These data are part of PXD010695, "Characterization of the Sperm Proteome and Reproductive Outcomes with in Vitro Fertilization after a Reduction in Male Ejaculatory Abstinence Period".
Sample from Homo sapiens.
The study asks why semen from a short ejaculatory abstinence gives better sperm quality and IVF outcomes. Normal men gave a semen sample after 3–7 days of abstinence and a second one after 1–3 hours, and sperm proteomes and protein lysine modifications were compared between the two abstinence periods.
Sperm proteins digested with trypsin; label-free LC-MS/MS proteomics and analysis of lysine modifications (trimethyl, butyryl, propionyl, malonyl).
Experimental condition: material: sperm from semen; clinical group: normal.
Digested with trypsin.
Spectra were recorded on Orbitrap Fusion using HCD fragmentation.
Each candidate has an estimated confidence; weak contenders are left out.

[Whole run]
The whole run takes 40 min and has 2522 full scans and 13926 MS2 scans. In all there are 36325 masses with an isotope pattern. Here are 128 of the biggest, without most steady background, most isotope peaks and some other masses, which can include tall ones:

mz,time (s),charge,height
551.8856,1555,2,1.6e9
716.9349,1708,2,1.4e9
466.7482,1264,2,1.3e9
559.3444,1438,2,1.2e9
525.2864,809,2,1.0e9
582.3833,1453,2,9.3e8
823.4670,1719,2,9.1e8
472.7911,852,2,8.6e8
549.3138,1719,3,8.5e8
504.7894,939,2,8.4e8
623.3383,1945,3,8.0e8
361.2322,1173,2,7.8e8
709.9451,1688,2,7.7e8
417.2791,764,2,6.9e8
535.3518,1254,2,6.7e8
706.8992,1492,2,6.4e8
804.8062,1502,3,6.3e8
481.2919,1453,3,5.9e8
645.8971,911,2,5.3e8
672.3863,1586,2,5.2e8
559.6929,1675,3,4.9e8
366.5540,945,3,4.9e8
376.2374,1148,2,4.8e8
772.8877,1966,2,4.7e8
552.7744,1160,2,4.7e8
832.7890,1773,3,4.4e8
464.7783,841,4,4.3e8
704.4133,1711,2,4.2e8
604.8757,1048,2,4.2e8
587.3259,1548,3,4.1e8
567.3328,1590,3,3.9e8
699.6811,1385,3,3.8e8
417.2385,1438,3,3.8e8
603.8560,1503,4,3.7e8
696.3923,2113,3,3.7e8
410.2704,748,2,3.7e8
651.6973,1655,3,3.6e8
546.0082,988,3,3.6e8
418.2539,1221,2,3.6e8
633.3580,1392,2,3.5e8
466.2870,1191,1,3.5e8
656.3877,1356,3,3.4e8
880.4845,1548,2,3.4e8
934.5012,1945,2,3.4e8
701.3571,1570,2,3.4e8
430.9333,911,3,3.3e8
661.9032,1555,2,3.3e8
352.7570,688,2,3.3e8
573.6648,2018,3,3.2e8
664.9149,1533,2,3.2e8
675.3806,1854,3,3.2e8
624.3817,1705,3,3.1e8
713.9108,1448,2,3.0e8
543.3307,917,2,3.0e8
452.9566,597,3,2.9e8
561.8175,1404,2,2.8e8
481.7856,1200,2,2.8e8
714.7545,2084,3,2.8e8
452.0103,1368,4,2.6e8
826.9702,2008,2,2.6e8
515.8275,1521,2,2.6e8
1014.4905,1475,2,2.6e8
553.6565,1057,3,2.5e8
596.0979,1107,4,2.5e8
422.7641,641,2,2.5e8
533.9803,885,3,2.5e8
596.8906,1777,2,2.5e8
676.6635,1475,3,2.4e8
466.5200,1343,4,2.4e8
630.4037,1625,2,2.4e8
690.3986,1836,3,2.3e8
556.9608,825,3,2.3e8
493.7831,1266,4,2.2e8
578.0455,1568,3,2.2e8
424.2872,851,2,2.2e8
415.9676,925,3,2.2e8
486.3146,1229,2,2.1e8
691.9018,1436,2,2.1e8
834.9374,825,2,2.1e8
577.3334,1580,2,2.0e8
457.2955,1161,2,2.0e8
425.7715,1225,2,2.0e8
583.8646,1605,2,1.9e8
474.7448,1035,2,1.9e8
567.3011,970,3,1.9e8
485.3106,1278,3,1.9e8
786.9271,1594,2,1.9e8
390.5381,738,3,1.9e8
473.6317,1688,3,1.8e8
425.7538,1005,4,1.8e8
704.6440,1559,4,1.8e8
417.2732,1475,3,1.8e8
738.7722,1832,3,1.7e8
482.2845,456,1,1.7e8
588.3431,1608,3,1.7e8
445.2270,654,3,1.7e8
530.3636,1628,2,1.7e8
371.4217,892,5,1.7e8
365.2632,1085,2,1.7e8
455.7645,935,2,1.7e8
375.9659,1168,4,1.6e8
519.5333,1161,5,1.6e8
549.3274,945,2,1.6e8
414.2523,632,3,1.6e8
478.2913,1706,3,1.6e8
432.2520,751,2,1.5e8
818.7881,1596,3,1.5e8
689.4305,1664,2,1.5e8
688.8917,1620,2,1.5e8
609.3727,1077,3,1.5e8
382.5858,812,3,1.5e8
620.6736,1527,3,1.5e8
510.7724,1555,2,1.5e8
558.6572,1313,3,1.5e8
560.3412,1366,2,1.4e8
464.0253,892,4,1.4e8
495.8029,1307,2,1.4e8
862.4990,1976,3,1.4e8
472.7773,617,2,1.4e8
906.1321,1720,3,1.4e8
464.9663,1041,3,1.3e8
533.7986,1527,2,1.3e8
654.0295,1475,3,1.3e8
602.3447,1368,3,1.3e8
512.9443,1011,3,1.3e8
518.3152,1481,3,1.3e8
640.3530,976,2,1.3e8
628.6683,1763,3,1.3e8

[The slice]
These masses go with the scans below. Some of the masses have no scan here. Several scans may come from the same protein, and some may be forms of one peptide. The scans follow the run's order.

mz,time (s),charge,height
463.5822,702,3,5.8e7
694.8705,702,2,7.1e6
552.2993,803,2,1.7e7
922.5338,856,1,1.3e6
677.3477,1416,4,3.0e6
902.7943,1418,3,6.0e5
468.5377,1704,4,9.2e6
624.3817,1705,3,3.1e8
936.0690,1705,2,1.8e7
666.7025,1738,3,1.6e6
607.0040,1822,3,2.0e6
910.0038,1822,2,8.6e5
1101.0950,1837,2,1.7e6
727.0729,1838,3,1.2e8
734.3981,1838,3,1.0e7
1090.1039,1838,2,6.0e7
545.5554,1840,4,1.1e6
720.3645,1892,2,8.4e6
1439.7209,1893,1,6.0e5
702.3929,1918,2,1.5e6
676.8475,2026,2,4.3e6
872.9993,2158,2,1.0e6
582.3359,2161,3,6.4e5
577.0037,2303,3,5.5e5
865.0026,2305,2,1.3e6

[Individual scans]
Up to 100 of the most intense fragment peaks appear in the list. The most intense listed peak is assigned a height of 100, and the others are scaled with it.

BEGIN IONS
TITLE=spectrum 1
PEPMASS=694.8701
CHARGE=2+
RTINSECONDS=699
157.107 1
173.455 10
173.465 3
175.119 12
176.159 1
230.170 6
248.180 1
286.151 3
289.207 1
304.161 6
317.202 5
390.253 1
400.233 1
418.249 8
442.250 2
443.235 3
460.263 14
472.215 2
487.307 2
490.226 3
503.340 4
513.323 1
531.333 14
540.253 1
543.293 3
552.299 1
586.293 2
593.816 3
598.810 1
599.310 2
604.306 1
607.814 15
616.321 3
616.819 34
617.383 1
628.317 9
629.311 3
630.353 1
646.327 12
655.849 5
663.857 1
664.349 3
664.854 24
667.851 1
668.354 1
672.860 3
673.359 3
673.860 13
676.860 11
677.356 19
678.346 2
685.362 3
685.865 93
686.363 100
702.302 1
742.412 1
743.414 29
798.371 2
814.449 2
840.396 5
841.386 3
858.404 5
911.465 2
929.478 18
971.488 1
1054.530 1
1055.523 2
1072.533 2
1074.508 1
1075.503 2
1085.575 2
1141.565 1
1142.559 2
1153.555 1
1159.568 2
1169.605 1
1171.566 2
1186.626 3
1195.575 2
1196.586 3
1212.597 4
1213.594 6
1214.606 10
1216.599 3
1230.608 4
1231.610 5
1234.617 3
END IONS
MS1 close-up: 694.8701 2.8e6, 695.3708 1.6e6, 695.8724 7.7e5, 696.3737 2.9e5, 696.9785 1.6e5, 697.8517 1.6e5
Peptide call: [+229.1629]-STLPDADRER
Confidence: 99%
Other contenders: -
Protein: Alpha-actinin-4 (ACTN4, O43707)
Peak labels: {"157.11": "y1-18", "175.12": "y1", "230.17": "intact tag", "286.15": "y2-18", "289.21": "a1", "304.16": "y2", "317.20": "b1", "390.25": "a2", "418.25": "b2", "442.25": "y3-18", "443.24": "y3-17", "460.26": "y3", "472.22": "int(ADRE)", "503.34": "a3", "513.32": "b3-18", "531.33": "b3", "543.29": "b8^2", "598.81": "b9-18^2", "607.81": "b9^2", "628.32": "y5-18", "646.33": "y5", "685.87": "parent-18^2", "686.36": "parent-18^2 iso1", "743.41": "b5", "814.45": "b6", "840.40": "y7-18", "841.39": "y7-17", "858.40": "y7", "911.47": "b7-18", "929.48": "b7", "971.49": "y8", "1054.53": "y9-18", "1072.53": "y9", "1085.58": "b8"}

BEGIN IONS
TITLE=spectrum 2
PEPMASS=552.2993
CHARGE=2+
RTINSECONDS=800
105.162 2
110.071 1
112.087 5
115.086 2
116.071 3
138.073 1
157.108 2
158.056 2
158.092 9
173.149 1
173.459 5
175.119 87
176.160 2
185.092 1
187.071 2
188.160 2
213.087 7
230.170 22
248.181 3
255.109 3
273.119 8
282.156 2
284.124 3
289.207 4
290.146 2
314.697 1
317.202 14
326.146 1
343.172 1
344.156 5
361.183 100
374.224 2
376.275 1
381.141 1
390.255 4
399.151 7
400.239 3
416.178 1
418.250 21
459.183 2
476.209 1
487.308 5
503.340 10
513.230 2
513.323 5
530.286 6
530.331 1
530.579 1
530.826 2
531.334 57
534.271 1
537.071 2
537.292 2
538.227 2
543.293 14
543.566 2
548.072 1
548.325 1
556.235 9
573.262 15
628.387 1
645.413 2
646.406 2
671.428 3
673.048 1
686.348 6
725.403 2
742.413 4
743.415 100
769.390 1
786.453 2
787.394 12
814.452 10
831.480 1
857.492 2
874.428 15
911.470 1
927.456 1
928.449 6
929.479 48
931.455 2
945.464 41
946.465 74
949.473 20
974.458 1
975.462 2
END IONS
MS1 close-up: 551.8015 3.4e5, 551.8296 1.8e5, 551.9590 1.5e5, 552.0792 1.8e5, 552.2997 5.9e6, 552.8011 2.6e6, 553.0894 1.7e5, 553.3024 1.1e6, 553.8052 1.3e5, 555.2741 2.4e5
Relative to scan 1, the neutral mass is about 285.14 Da lighter. The peaks in common include scan 1's b1, b2, b3, b5, b6, b7 and y1. Moved by the same mass: scan 1's y5 to 361.18 (y3 here), y7 to 573.26 (y5 here), y8 to 686.35 (y6 here), y9 to 787.39 (y7 here).
Peptide call: [+229.1629]-STLPDADR
Confidence: 99%
Other contenders: -
Protein: Alpha-actinin-4 (ACTN4, O43707)
Peak labels: {"112.09": "immonium R-17", "157.11": "y1-18", "158.09": "y1-17", "175.12": "y1", "185.09": "int(PD-28)", "187.07": "int(DA)", "213.09": "int(PD)", "230.17": "intact tag", "273.12": "y2-17", "284.12": "int(PDA)", "289.21": "a1", "290.15": "y2", "317.20": "b1", "343.17": "y3-18", "344.16": "y3-17", "361.18": "y3", "390.26": "a2", "399.15": "int(PDAD)", "400.24": "b2-18", "418.25": "b2", "459.18": "y4-17", "476.21": "y4", "503.34": "a3", "513.32": "b3-18", "531.33": "b3", "543.29": "parent-18^2", "556.24": "y5-17", "573.26": "y5", "628.39": "b4", "686.35": "y6", "725.40": "b5-18", "743.42": "b5", "769.39": "y7-18", "786.45": "a6", "787.39": "y7", "814.45": "b6", "911.47": "b7-18", "929.48": "b7"}

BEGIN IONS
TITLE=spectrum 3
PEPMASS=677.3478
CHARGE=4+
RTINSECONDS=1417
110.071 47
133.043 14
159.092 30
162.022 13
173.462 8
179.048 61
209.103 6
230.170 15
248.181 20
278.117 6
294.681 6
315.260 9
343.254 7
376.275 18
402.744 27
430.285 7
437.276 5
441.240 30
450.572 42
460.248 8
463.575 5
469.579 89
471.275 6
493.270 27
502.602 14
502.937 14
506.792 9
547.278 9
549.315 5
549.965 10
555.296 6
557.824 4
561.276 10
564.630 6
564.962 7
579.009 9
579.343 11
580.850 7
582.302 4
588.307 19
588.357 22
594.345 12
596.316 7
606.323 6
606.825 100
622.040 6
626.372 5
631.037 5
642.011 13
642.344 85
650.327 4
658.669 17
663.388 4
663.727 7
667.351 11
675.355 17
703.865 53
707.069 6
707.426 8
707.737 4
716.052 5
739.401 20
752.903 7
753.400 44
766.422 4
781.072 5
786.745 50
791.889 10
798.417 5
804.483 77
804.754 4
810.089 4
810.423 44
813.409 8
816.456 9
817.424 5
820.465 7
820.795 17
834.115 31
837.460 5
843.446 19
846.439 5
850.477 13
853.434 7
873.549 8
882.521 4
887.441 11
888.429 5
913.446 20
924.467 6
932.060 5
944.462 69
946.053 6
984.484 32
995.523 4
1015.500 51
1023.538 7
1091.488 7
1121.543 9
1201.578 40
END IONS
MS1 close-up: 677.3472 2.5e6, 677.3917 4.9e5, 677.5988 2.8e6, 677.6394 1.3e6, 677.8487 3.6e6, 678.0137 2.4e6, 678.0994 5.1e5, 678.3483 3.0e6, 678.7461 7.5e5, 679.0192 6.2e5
Peptide call: [+229.1629]-SIPLRDGEDHGVWAGGLRPDAVC[+57.0215]
Confidence: 98%
Other contenders: -
Protein: Tektin-1 (TEKT1, Q969V4)
Peak labels: {"110.07": "immonium H", "133.04": "immonium C(cam)", "159.09": "immonium W", "179.05": "y1", "230.17": "intact tag", "278.12": "y2", "430.29": "b2", "450.57": "b10^3", "469.58": "b11^3", "502.60": "b12^3", "502.94": "b12^3 iso1", "549.32": "b8^2", "564.63": "b13^3", "564.96": "b13^3 iso1", "588.31": "b14^3", "606.83": "b9^2", "675.36": "b10^2", "703.87": "b11^2", "716.05": "b18^3", "753.40": "b12^2", "786.75": "b20^3", "810.42": "b21^3", "843.45": "b22^3", "846.44": "b13^2", "887.44": "y8", "944.46": "y9", "995.52": "b17^2", "1015.50": "y10", "1201.58": "y11"}

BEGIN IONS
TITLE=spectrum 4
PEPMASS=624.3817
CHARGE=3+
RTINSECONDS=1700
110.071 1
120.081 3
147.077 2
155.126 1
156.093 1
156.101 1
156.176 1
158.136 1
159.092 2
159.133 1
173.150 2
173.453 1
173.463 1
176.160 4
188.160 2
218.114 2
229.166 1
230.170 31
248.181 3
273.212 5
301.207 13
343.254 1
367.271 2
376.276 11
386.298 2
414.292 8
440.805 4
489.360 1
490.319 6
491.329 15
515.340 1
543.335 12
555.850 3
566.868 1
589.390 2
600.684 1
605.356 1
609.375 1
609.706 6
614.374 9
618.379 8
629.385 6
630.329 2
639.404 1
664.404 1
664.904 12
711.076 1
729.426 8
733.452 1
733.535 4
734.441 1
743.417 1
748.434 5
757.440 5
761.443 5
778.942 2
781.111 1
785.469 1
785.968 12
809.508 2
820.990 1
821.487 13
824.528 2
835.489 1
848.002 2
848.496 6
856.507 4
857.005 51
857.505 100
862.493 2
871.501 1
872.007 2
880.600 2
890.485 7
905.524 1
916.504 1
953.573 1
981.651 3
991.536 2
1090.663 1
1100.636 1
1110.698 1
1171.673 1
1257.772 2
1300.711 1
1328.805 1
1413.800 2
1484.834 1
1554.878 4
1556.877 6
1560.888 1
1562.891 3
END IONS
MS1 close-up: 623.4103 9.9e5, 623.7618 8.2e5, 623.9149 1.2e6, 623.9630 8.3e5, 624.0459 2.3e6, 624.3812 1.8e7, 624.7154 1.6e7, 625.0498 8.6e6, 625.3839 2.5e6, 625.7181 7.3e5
Peptide call: [+229.1629]-ALEAFETFK[+229.1629]K[+229.1629]
Confidence: 99%
Other contenders: -
Protein: Sorbitol dehydrogenase (SORD, Q00796)
Peak labels: {"120.08": "immonium F", "230.17": "intact tag", "273.21": "a1", "301.21": "b1", "367.27": "y2^2", "376.28": "y1", "386.30": "a2", "414.29": "b2", "440.81": "y3^2", "491.33": "y4^2", "515.34": "a3", "543.34": "b3", "555.85": "y5^2", "614.37": "b4", "618.38": "parent-18^3", "629.39": "y6^2", "664.90": "y7^2", "729.43": "y8^2", "733.45": "a5", "733.54": "y2", "748.43": "b9^2", "761.44": "b5", "785.97": "y9^2", "862.49": "a6", "880.60": "y3", "890.49": "b6", "981.65": "y4", "991.54": "b7", "1110.70": "y5", "1257.77": "y6", "1328.81": "y7"}

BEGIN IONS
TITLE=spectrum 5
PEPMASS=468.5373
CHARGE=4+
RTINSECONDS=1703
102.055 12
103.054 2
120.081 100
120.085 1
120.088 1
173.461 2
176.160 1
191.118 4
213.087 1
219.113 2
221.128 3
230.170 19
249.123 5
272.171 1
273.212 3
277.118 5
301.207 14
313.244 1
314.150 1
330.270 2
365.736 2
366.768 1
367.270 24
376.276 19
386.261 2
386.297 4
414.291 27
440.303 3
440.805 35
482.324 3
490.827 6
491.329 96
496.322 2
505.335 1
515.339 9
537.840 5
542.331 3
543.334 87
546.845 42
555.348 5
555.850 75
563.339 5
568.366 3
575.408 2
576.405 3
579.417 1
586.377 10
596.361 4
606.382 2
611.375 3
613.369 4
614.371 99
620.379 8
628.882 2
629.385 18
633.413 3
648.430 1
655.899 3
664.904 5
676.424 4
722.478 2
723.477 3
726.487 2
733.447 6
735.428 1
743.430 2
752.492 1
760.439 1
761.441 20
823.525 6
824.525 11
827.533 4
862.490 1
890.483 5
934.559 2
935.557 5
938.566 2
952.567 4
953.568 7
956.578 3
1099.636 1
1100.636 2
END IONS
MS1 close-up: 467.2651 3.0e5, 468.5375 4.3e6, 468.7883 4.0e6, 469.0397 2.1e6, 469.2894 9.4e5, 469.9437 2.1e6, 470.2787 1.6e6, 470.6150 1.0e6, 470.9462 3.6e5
The same neutral mass as scan 4, at another charge and at about the same time. Shared peaks include scan 4's b6, y1, y2^2, y3^2, y4^2, y5^2, y6^2 and y7^2.
Peptide call: [+229.1629]-ALEAFETFK[+229.1629]K[+229.1629]
Confidence: 99%
Other contenders: -
Protein: Sorbitol dehydrogenase (SORD, Q00796)
Peak labels: {"102.06": "immonium E", "120.08": "immonium F", "191.12": "int(AF-28)", "219.11": "int(AF)", "221.13": "int(TF-28)", "230.17": "intact tag", "249.12": "int(TF)", "273.21": "a1", "277.12": "int(FE)", "301.21": "b1", "367.27": "y2^2", "376.28": "y1", "386.30": "a2", "414.29": "b2", "440.81": "y3^2", "482.32": "y4-18^2", "491.33": "y4^2", "505.34": "int(FK[+229.1629])", "515.34": "a3", "543.33": "b3", "546.85": "y5-18^2", "555.85": "y5^2", "586.38": "a4", "596.36": "b4-18", "606.38": "int(TFK[+229.1629])", "614.37": "b4", "620.38": "y6-18^2", "629.39": "y6^2", "655.90": "y7-18^2", "664.90": "y7^2", "733.45": "a5", "735.43": "int(ETFK[+229.1629])", "743.43": "b5-18", "761.44": "b5", "862.49": "a6", "890.48": "b6"}

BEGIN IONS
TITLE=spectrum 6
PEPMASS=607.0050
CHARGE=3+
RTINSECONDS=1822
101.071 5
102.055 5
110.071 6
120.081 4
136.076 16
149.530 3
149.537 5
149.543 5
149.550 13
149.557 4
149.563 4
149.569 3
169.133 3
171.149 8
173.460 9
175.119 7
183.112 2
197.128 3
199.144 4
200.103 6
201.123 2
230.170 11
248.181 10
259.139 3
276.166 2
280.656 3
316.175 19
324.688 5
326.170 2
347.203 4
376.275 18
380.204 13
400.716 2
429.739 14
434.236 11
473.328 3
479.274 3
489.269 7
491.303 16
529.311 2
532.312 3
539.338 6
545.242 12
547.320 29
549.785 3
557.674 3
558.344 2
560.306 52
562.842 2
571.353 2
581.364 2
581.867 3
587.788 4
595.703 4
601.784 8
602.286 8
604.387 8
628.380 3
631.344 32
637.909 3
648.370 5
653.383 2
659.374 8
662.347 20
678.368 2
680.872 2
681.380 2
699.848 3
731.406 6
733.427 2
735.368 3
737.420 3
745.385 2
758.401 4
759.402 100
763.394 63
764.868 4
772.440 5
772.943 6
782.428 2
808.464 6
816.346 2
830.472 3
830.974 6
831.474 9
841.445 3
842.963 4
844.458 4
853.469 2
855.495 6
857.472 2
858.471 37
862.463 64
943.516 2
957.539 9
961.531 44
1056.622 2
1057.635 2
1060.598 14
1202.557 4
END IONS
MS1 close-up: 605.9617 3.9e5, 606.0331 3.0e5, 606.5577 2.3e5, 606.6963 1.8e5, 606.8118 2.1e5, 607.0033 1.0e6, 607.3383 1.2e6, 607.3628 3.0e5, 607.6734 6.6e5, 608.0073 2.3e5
Peptide call: [+229.1629]-AMGAAQVVVTDLSATR
Confidence: 99%
Other contenders: -
Protein: Sorbitol dehydrogenase (SORD, Q00796)
Peak labels: {"101.07": "immonium Q", "171.15": "int(VV-28)", "175.12": "y1", "183.11": "int(VT-18)", "199.14": "int(VV)", "200.10": "int(AQ)", "201.12": "int(VT)", "230.17": "intact tag", "259.14": "y2-17", "276.17": "y2", "347.20": "y3", "434.24": "y4", "489.27": "b3", "529.31": "y5-18", "532.31": "a4", "547.32": "y5", "560.31": "b4", "631.34": "b5", "662.35": "y6", "731.41": "a6", "745.39": "y7-18", "759.40": "b6", "763.39": "y7", "830.47": "a7", "841.45": "b7-17", "844.46": "y8-18", "858.47": "b7", "862.46": "y8", "943.52": "y9-18", "957.54": "b8", "961.53": "y9", "1060.60": "y10"}

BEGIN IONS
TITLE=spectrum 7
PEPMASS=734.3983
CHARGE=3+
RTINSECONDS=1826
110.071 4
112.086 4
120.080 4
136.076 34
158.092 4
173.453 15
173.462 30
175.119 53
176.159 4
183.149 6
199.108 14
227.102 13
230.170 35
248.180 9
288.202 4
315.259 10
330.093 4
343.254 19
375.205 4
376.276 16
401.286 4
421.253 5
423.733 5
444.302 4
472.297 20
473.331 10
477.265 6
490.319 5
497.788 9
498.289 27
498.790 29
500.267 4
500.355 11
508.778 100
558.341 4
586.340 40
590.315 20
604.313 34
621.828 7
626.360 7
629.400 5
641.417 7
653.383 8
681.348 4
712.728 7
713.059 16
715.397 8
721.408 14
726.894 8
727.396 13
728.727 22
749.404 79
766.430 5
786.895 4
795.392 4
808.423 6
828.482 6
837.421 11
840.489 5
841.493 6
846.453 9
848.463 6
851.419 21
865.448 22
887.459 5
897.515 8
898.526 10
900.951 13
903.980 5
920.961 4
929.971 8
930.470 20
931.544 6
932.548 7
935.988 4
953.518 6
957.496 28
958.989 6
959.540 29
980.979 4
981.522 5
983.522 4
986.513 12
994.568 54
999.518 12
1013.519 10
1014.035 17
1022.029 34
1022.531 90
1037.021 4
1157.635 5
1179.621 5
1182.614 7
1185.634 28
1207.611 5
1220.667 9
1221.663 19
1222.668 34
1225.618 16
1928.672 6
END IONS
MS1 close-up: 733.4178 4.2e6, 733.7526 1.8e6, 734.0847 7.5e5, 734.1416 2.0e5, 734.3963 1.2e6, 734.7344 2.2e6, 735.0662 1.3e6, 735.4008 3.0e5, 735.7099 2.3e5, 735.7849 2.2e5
Peptide call: [+229.1629]-LENYPIPEPGPNEVLLR and a sodium ion in place of a proton (+21.982 Da), position not fixed by the fragments
Confidence: 90%
Other contenders: -
Protein: Sorbitol dehydrogenase (SORD, Q00796)
Peak labels: {"112.09": "immonium R-17", "136.08": "immonium Y", "158.09": "y1-17", "175.12": "y1", "230.17": "intact tag", "288.20": "y2", "315.26": "a1", "343.25": "b1", "401.29": "y3", "444.30": "a2", "472.30": "b2", "497.79": "y9^2", "500.36": "y4", "558.34": "a3", "586.34": "b3", "621.83": "y11^2", "629.40": "y5", "721.41": "a4", "726.89": "y13^2", "727.40": "y13^2 iso1", "728.73": "parent-17^3", "749.40": "b4", "808.42": "y14^2", "840.49": "y7", "841.49": "y7 iso1", "846.45": "b5", "865.45": "y15^2", "897.52": "y8", "920.96": "y16-18^2", "929.97": "y16^2", "931.54": "a6", "959.54": "b6", "994.57": "y9", "1179.62": "a8", "1207.61": "b8", "1225.62": "y11-17"}

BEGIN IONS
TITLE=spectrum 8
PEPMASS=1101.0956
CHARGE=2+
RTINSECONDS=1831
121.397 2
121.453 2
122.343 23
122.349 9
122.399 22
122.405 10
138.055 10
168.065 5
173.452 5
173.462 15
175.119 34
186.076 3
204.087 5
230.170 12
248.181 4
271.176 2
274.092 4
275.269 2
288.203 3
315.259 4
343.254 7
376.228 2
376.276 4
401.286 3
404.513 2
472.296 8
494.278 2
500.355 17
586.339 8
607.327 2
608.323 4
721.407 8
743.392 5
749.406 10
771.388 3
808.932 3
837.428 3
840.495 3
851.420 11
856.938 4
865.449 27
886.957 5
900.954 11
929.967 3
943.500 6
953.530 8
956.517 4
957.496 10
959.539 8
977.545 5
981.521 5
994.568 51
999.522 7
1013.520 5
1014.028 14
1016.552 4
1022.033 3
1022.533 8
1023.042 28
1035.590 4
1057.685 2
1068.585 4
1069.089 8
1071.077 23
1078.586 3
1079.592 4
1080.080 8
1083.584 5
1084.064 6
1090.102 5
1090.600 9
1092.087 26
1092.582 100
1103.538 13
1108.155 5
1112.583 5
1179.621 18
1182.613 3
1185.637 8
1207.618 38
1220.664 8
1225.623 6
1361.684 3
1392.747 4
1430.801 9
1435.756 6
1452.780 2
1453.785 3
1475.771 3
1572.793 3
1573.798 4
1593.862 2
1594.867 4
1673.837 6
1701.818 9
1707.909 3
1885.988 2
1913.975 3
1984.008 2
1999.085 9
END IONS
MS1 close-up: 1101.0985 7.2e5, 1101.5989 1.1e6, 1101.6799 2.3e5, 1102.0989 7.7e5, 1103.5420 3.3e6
The same neutral mass as scan 7, in a different charge state and at about the same time. A modification may sit on another residue here, which would move the fragments between the two sites. Shared peaks include scan 7's b8, y1, y2, y3, y4, y7, y9 and y16^2.
Peptide call: [+229.1629]-LENYPIPEPGPNEVLLR and a sodium ion in place of a proton (+21.982 Da), position not fixed by the fragments
Confidence: 90%
Other contenders: -
Protein: Sorbitol dehydrogenase (SORD, Q00796)
Peak labels: {"175.12": "y1", "230.17": "intact tag", "271.18": "y2-17", "288.20": "y2", "315.26": "a1", "343.25": "b1", "401.29": "y3", "494.28": "b2", "500.36": "y4", "608.32": "b3", "743.39": "a4", "771.39": "b4", "840.50": "y7", "929.97": "y16^2", "953.53": "a6", "977.55": "y9-17", "981.52": "b6", "994.57": "y9", "1092.09": "parent-18^2", "1092.58": "parent-17^2", "1179.62": "a8", "1207.62": "b8", "1220.66": "y11", "1361.68": "b10", "1430.80": "y13", "1572.79": "b12", "1573.80": "b12 iso1", "1593.86": "y14", "1594.87": "y14 iso1", "1673.84": "a13", "1701.82": "b13", "1707.91": "y15", "1885.99": "a15", "1913.98": "b15"}

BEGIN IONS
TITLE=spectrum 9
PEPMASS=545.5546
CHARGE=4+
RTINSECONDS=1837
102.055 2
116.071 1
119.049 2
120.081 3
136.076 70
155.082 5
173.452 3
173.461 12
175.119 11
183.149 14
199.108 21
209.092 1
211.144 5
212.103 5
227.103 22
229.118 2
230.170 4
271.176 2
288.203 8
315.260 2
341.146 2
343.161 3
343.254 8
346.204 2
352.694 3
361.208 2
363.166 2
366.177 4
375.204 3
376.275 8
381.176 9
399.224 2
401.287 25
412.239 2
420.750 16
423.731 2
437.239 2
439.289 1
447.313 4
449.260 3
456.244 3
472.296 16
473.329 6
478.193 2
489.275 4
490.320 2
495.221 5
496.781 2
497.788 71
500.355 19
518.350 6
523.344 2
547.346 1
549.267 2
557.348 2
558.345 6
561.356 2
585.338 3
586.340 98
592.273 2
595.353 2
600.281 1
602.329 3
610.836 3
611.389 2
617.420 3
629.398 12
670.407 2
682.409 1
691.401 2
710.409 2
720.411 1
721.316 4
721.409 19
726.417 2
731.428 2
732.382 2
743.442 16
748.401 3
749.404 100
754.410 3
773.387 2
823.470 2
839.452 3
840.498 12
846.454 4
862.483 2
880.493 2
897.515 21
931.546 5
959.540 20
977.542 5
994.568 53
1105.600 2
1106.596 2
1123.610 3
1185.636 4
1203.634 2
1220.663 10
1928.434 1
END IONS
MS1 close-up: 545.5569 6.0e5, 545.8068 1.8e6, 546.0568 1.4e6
Against scan 7, the neutral mass is about 21.98 Da lighter. Recurring here: that scan's y2, y3, y4, y5, y7, y8, y9 and y9^2. Shifted by that mass, divided by the ion's charge: that scan's b8 to 1185.64, y11^2 to 610.84.
Peptide call: [+229.1629]-LENYPIPEPGPNEVLLR
Confidence: 99%
Other contenders: -
Protein: Sorbitol dehydrogenase (SORD, Q00796)
Peak labels: {"102.06": "immonium E", "136.08": "immonium Y", "155.08": "int(PG)", "175.12": "y1", "183.15": "int(PI-28)", "199.11": "int(PE-28)", "209.09": "int(PE-18)", "211.14": "int(PI)", "212.10": "int(PN)", "227.10": "int(PE)", "229.12": "int(EV)", "230.17": "intact tag", "271.18": "y2-17", "288.20": "y2", "315.26": "a1", "341.15": "int(PNE)", "343.16": "int(NEV)", "343.25": "b1", "366.18": "int(PGPN)", "381.18": "int(PEPG)", "399.22": "y14^4", "401.29": "y3", "412.24": "y7-17^2", "420.75": "y7^2", "437.24": "int(PIPE)", "449.26": "y8^2", "456.24": "int(NEVL)", "472.30": "b2", "489.28": "y9-17^2", "495.22": "int(PGPNE)", "497.79": "y9^2", "500.36": "y4", "558.35": "a3", "586.34": "b3", "592.27": "int(PEPGPN)", "610.84": "y11^2", "611.39": "y5-18", "629.40": "y5", "721.41": "a4", "726.42": "y6-17", "732.38": "b4-17", "743.44": "y6", "749.40": "b4", "823.47": "y7-17", "840.50": "y7", "846.45": "b5", "880.49": "y8-17", "897.52": "y8", "931.55": "a6", "959.54": "b6", "977.54": "y9-17", "994.57": "y9", "1105.60": "y10-18", "1106.60": "y10-18 iso1", "1123.61": "y10", "1185.64": "b8", "1203.63": "y11-17", "1220.66": "y11"}

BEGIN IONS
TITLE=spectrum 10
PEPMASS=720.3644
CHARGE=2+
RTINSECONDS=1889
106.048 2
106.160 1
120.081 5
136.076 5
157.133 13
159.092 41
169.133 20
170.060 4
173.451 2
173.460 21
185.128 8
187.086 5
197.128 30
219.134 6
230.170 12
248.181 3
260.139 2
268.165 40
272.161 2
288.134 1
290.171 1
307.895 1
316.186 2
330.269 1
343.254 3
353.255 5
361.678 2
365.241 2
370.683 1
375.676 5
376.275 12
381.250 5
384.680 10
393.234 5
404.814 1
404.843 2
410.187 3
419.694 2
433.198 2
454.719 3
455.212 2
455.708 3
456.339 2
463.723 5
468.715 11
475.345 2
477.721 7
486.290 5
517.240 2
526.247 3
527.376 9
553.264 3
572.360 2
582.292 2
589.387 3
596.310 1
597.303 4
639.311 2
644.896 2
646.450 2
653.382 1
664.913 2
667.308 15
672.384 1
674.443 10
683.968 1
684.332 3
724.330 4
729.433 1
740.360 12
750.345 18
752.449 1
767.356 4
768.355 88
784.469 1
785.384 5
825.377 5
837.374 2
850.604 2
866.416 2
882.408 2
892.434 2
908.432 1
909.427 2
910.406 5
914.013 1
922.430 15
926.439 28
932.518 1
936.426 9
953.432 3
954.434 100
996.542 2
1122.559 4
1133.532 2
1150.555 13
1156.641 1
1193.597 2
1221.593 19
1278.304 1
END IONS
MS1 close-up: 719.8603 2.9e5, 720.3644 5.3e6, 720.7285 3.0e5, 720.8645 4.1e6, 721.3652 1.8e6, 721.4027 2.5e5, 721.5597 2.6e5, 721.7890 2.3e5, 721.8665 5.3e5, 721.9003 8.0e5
Peptide call: [+229.1629]-YC[+57.0215]NTWPVAIS
Confidence: 99%
Other contenders: -
Protein: Sorbitol dehydrogenase (SORD, Q00796)
Peak labels: {"106.05": "y1", "136.08": "immonium Y", "157.13": "int(AI-28)", "159.09": "immonium W", "169.13": "int(PV-28)", "185.13": "int(AI)", "197.13": "int(PV)", "219.13": "y2", "230.17": "intact tag", "260.14": "int(TW-28)", "268.17": "int(PVA)", "272.16": "y3-18", "288.13": "int(TW)", "290.17": "y3", "365.24": "a1", "381.25": "int(PVAI)", "393.23": "b1", "486.29": "y5", "553.26": "b2", "639.31": "a3", "667.31": "b3", "740.36": "a4", "750.35": "b4-18", "768.36": "b4", "926.44": "a5", "936.43": "b5-18", "954.43": "b5", "1122.56": "a7", "1133.53": "b7-17", "1150.56": "b7", "1193.60": "a8", "1221.59": "b8"}

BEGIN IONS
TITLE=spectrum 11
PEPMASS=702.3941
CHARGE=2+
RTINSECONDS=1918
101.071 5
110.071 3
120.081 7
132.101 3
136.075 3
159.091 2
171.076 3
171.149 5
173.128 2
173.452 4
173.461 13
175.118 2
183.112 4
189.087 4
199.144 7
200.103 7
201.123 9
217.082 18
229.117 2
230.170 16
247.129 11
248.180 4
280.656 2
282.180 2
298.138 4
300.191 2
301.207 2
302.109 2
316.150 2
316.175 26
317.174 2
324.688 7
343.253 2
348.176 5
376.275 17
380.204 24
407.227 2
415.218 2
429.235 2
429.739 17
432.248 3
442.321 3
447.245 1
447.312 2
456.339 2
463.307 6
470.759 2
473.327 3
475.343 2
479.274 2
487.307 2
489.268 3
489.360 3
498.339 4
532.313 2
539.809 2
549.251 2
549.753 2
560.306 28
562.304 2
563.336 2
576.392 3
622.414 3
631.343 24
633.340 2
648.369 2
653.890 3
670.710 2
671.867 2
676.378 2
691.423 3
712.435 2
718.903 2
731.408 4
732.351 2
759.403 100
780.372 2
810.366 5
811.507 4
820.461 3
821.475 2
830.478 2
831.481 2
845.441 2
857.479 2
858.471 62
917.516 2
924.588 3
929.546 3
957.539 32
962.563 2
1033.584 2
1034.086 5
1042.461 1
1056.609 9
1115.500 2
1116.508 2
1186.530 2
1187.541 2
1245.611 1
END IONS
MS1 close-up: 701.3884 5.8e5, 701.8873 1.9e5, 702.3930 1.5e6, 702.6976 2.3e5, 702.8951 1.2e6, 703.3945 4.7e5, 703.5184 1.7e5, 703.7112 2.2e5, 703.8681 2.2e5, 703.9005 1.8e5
Against scan 6, this peptide measures about 415.22 Da lighter. Recurring here: that scan's b3, b4, b5, b6, b7 and b8. Shifted by that mass: that scan's y5 to 132.10 (y1 here), y6 to 247.13 (y2 here), y7 to 348.18 (y3 here), y8 to 447.25 (y4 here).
Peptide call: [+229.1629]-AMGAAQVVVTDL
Confidence: 99%
Other contenders: -
Protein: Sorbitol dehydrogenase (SORD, Q00796)
Peak labels: {"101.07": "immonium Q", "132.10": "y1", "171.15": "int(VV-28)", "173.13": "int(VT-28)", "183.11": "int(VT-18)", "189.09": "int(TD-28)", "199.14": "int(VV)", "200.10": "int(AQ)", "201.12": "int(VT)", "217.08": "int(TD)", "229.12": "y2-18", "230.17": "intact tag", "247.13": "y2", "282.18": "int(VVT-18)", "298.14": "int(VTD-18)", "300.19": "int(VVT)", "301.21": "b1", "316.15": "int(VTD)", "348.18": "y3", "415.22": "int(VVTD)", "429.24": "y4-18", "432.25": "b2", "447.25": "y4", "489.27": "b3", "532.31": "a4", "560.31": "b4", "631.34": "b5", "731.41": "a6", "759.40": "b6", "830.48": "a7", "858.47": "b7", "929.55": "a8", "957.54": "b8", "1056.61": "b9"}

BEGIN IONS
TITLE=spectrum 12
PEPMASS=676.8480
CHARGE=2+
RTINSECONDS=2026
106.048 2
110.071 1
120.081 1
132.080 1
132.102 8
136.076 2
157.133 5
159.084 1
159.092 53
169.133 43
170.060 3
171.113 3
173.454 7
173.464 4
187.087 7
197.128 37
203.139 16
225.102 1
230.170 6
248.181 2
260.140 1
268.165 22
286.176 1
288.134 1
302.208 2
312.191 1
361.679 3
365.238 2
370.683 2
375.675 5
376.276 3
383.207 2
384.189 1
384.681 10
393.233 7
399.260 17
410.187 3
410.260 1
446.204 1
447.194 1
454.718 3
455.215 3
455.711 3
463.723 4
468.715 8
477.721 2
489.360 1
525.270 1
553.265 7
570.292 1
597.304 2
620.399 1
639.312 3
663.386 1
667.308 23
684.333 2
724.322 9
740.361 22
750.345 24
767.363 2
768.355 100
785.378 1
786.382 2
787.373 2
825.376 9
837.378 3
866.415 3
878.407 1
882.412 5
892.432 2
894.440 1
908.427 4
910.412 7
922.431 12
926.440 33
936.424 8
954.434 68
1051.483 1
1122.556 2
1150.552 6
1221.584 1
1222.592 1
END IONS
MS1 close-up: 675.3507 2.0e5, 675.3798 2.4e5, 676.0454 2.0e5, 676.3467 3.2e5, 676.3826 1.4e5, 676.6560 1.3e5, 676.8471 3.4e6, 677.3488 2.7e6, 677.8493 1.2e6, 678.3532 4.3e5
Relative to scan 10, the neutral mass is about 87.03 Da lighter. Recurring here: scan 10's b1, b2, b3, b4, b5, b7 and b8. Shifted by that mass: that scan's y2 to 132.10 (y1 here), y3 to 203.14 (y2 here), y5 to 399.26 (y4 here).
Peptide call: [+229.1629]-YC[+57.0215]NTWPVAI
Confidence: 99%
Other contenders: -
Protein: Sorbitol dehydrogenase (SORD, Q00796)
Peak labels: {"132.10": "y1", "136.08": "immonium Y", "159.09": "immonium W", "169.13": "int(PV-28)", "171.11": "int(VA)", "197.13": "int(PV)", "203.14": "y2", "230.17": "intact tag", "260.14": "int(TW-28)", "268.17": "int(PVA)", "288.13": "int(TW)", "302.21": "y3", "365.24": "a1", "383.21": "int(WPV)", "393.23": "b1", "399.26": "y4", "525.27": "a2", "553.27": "b2", "639.31": "a3", "667.31": "b3", "740.36": "a4", "750.35": "b4-18", "768.36": "b4", "926.44": "a5", "936.42": "b5-18", "954.43": "b5", "1051.48": "b6", "1122.56": "a7", "1150.55": "b7", "1221.58": "b8", "1222.59": "b8 iso1"}

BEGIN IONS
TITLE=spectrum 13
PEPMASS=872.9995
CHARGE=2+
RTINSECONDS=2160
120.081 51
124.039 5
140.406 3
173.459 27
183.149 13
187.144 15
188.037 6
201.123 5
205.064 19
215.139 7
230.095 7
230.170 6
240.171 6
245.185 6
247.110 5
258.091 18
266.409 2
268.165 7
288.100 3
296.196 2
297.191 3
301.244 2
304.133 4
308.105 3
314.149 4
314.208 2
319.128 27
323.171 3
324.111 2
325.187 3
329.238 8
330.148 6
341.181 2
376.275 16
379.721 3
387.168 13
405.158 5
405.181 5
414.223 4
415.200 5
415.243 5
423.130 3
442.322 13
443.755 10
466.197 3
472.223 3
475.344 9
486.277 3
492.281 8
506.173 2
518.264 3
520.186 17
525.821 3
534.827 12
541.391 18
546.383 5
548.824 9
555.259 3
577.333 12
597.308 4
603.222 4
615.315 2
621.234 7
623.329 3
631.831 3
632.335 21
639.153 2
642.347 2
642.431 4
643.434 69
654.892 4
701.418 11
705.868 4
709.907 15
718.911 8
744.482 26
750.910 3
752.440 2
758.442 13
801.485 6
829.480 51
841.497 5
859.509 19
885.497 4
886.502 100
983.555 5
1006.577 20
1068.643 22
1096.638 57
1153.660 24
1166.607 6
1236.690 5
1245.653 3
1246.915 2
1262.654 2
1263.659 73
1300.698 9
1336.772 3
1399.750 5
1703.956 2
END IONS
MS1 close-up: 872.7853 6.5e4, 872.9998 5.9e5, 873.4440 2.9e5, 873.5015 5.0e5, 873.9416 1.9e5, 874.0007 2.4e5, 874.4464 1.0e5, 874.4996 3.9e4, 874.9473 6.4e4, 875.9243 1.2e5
Peptide call: [+229.1629]-VLVC[+57.0215]GAGPIGM[+15.9949]VTLL
Confidence: 99%
Other contenders: -
Protein: Sorbitol dehydrogenase (SORD, Q00796)
Peak labels: {"230.17": "intact tag", "245.19": "y2", "268.17": "int(GPI)", "296.20": "int(VTL-18)", "301.24": "a1", "304.13": "int(GM[+15.9949]V)", "314.21": "int(VTL)", "325.19": "int(GPIG)", "329.24": "b1", "405.18": "int(GM[+15.9949]VT)", "415.20": "int(PIGM[+15.9949])", "442.32": "b2", "541.39": "b3", "615.32": "int(PIGM[+15.9949]VT)", "701.42": "b4", "758.44": "b5", "801.49": "a6", "829.48": "b6", "886.50": "b7", "983.56": "b8", "1068.64": "a9", "1096.64": "b9", "1153.66": "b10", "1236.69": "b11-64", "1300.70": "b11"}

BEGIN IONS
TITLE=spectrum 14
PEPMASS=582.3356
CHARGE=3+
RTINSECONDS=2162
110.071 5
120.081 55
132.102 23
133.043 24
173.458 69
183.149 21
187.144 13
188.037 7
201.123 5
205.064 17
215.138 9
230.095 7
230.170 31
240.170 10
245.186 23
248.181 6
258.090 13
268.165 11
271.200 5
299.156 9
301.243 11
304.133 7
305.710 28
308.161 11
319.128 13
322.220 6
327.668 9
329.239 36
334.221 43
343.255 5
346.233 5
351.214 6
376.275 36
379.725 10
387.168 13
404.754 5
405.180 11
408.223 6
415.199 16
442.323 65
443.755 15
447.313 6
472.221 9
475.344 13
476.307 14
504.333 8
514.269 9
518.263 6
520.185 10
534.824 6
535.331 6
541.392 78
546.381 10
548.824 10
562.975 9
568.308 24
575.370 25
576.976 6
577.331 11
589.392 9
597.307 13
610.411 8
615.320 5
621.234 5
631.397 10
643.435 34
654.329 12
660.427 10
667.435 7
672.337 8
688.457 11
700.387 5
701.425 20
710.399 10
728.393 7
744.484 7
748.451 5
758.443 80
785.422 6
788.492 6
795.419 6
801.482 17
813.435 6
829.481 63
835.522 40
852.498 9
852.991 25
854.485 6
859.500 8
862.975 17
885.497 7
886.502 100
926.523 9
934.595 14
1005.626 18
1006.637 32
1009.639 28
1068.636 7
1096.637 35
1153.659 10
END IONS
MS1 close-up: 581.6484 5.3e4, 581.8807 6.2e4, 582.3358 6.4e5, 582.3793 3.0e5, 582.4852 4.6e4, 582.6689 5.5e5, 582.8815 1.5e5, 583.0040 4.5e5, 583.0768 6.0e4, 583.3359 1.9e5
The same neutral mass as scan 13, in a different charge state and at about the same time. Shared peaks include scan 13's b3, b4, b5, b6, b7, b9, b10 and y2.
Peptide call: [+229.1629]-VLVC[+57.0215]GAGPIGM[+15.9949]VTLL
Confidence: 99%
Other contenders: -
Protein: Sorbitol dehydrogenase (SORD, Q00796)
Peak labels: {"132.10": "y1", "133.04": "immonium C(cam)", "230.17": "intact tag", "245.19": "y2", "268.17": "int(GPI)", "301.24": "a1", "304.13": "int(GM[+15.9949]V)", "329.24": "b1", "346.23": "y3", "405.18": "int(GM[+15.9949]VT)", "415.20": "int(PIGM[+15.9949])", "442.32": "b2", "514.27": "int(PIGM[+15.9949]V)", "541.39": "b3", "615.32": "int(PIGM[+15.9949]VT)", "701.43": "b4", "758.44": "b5", "801.48": "a6", "829.48": "b6", "859.50": "y8", "886.50": "b7", "1068.64": "a9", "1096.64": "b9", "1153.66": "b10"}

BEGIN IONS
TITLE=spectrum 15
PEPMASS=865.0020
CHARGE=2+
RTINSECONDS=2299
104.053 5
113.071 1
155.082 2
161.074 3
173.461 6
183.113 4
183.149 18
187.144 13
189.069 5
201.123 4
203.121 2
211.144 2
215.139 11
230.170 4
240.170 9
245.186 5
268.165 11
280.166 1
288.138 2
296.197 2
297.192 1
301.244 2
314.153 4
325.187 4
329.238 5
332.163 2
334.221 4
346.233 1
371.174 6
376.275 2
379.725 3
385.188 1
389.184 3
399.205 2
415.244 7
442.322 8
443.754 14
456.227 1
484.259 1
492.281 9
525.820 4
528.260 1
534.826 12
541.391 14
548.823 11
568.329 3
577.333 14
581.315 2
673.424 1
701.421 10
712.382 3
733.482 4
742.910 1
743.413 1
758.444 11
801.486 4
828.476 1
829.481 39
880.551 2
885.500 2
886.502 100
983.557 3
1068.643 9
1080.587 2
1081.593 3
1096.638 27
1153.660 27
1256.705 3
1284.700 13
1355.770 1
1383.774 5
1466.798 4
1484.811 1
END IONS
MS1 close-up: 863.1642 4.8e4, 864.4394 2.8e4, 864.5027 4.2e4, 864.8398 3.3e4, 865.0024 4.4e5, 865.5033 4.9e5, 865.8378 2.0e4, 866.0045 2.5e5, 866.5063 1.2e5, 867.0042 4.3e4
Relative to scan 13, the neutral mass is about 16.00 Da lighter. Recurring here: that scan's b4, b5, b6, b7, b8, b9, b10 and y2. Shifted by that mass: that scan's b11 to 1284.70.
Peptide call: [+229.1629]-VLVC[+57.0215]GAGPIGMVTLL
Confidence: 99%
Other contenders: -
Protein: Sorbitol dehydrogenase (SORD, Q00796)
Peak labels: {"104.05": "immonium M", "155.08": "int(GP)", "161.07": "int(GM-28)", "183.11": "int(VT-18)", "183.15": "int(PI-28)", "187.14": "int(TL-28)", "189.07": "int(GM)", "201.12": "int(VT)", "211.14": "int(PI)", "215.14": "int(TL)", "230.17": "intact tag", "245.19": "y2", "268.17": "int(GPI)", "288.14": "int(GMV)", "301.24": "a1", "314.15": "int(MVT-18)", "325.19": "int(GPIG)", "329.24": "b1", "332.16": "int(MVT)", "346.23": "y3", "389.18": "int(GMVT)", "399.21": "int(PIGM)", "442.32": "b2", "541.39": "b3", "673.42": "a4", "701.42": "b4", "758.44": "b5", "801.49": "a6", "829.48": "b6", "886.50": "b7", "983.56": "b8", "1068.64": "a9", "1096.64": "b9", "1153.66": "b10", "1256.71": "a11", "1284.70": "b11", "1355.77": "a12", "1383.77": "b12", "1466.80": "b13-18", "1484.81": "b13"}

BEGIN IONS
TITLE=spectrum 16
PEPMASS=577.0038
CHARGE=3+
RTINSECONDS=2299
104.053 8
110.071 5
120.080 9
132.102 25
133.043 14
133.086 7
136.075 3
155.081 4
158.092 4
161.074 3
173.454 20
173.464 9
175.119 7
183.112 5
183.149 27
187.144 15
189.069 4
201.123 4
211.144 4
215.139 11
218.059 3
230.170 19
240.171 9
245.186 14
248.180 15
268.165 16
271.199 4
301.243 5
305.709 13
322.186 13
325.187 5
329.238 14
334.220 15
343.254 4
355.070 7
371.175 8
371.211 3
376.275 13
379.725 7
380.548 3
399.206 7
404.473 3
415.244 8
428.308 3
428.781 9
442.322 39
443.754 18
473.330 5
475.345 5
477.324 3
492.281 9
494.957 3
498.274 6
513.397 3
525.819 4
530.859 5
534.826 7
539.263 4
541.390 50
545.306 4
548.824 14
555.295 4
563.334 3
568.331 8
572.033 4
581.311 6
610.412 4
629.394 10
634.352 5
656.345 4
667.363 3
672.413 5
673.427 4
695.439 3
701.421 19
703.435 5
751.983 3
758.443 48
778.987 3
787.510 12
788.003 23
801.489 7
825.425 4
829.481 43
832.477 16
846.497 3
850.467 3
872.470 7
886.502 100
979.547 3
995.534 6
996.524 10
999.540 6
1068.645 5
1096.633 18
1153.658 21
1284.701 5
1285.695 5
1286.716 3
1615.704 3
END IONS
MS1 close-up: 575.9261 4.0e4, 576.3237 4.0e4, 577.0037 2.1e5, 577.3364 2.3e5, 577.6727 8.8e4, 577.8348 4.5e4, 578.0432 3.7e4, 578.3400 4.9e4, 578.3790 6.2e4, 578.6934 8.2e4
Same neutral mass as scan 15, in a different charge state and at about the same time. The peaks in common include that scan's b4, b5, b6, b7, b9, b10, b11 and y2.
Peptide call: [+229.1629]-VLVC[+57.0215]GAGPIGMVTLL
Confidence: 99%
Other contenders: -
Protein: Sorbitol dehydrogenase (SORD, Q00796)
Peak labels: {"104.05": "immonium M", "132.10": "y1", "133.04": "immonium C(cam)", "230.17": "intact tag", "245.19": "y2", "268.17": "int(GPI)", "301.24": "a1", "325.19": "int(GPIG)", "329.24": "b1", "399.21": "int(PIGM)", "442.32": "b2", "498.27": "int(PIGMV)", "513.40": "a3", "541.39": "b3", "673.43": "a4", "701.42": "b4", "758.44": "b5", "801.49": "a6", "829.48": "b6", "886.50": "b7", "1068.65": "a9", "1096.63": "b9", "1153.66": "b10", "1284.70": "b11", "1285.70": "b11 iso1"}

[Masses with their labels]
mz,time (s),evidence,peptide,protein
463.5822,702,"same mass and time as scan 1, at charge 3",[+229.1629]-STLPDADRER,ACTN4
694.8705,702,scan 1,[+229.1629]-STLPDADRER,ACTN4
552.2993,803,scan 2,[+229.1629]-STLPDADR,ACTN4
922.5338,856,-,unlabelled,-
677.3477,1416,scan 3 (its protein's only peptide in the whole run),[+229.1629]-SIPLRDGEDHGVWAGGLRPDAVC[+57.0215],TEKT1 (rests on one peptide)
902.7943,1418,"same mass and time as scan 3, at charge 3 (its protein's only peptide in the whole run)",[+229.1629]-SIPLRDGEDHGVWAGGLRPDAVC[+57.0215],TEKT1 (rests on one peptide)
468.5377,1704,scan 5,[+229.1629]-ALEAFETFK[+229.1629]K[+229.1629],SORD
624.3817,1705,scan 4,[+229.1629]-ALEAFETFK[+229.1629]K[+229.1629],SORD
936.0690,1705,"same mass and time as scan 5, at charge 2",[+229.1629]-ALEAFETFK[+229.1629]K[+229.1629],SORD
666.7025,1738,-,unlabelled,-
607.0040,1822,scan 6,[+229.1629]-AMGAAQVVVTDLSATR,SORD
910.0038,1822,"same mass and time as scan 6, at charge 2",[+229.1629]-AMGAAQVVVTDLSATR,SORD
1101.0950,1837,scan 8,"[+229.1629]-LENYPIPEPGPNEVLLR, carrying a sodium ion in place of a proton (+21.982 Da) at an undetermined site",SORD
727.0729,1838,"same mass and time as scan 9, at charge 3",[+229.1629]-LENYPIPEPGPNEVLLR,SORD
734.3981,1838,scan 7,"[+229.1629]-LENYPIPEPGPNEVLLR and a sodium ion in place of a proton (+21.982 Da), position not fixed by the fragments",SORD
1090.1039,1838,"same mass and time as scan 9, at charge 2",[+229.1629]-LENYPIPEPGPNEVLLR,SORD
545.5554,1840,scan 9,[+229.1629]-LENYPIPEPGPNEVLLR,SORD
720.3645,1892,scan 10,[+229.1629]-YC[+57.0215]NTWPVAIS,SORD
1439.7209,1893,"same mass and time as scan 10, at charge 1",[+229.1629]-YC[+57.0215]NTWPVAIS,SORD
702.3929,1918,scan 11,[+229.1629]-AMGAAQVVVTDL,SORD
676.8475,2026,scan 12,[+229.1629]-YC[+57.0215]NTWPVAI,SORD
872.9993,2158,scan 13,[+229.1629]-VLVC[+57.0215]GAGPIGM[+15.9949]VTLL,SORD
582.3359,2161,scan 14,[+229.1629]-VLVC[+57.0215]GAGPIGM[+15.9949]VTLL,SORD
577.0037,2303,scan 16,[+229.1629]-VLVC[+57.0215]GAGPIGMVTLL,SORD
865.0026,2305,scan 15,[+229.1629]-VLVC[+57.0215]GAGPIGMVTLL,SORD

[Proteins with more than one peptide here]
- Scans 1 and 2: 2 peptides of Alpha-actinin-4 (ACTN4, O43707). These scans cover residues 575-584 of its 911 residues.
- Scans 4, 5, 6, 7, 8, 9, 10, 11, 12, 13, 14, 15 and 16: 7 peptides of Sorbitol dehydrogenase (SORD, Q00796). These scans cover residues 22-38, 176-190, 194-209, 300-309 and 331-340 of its 357 residues.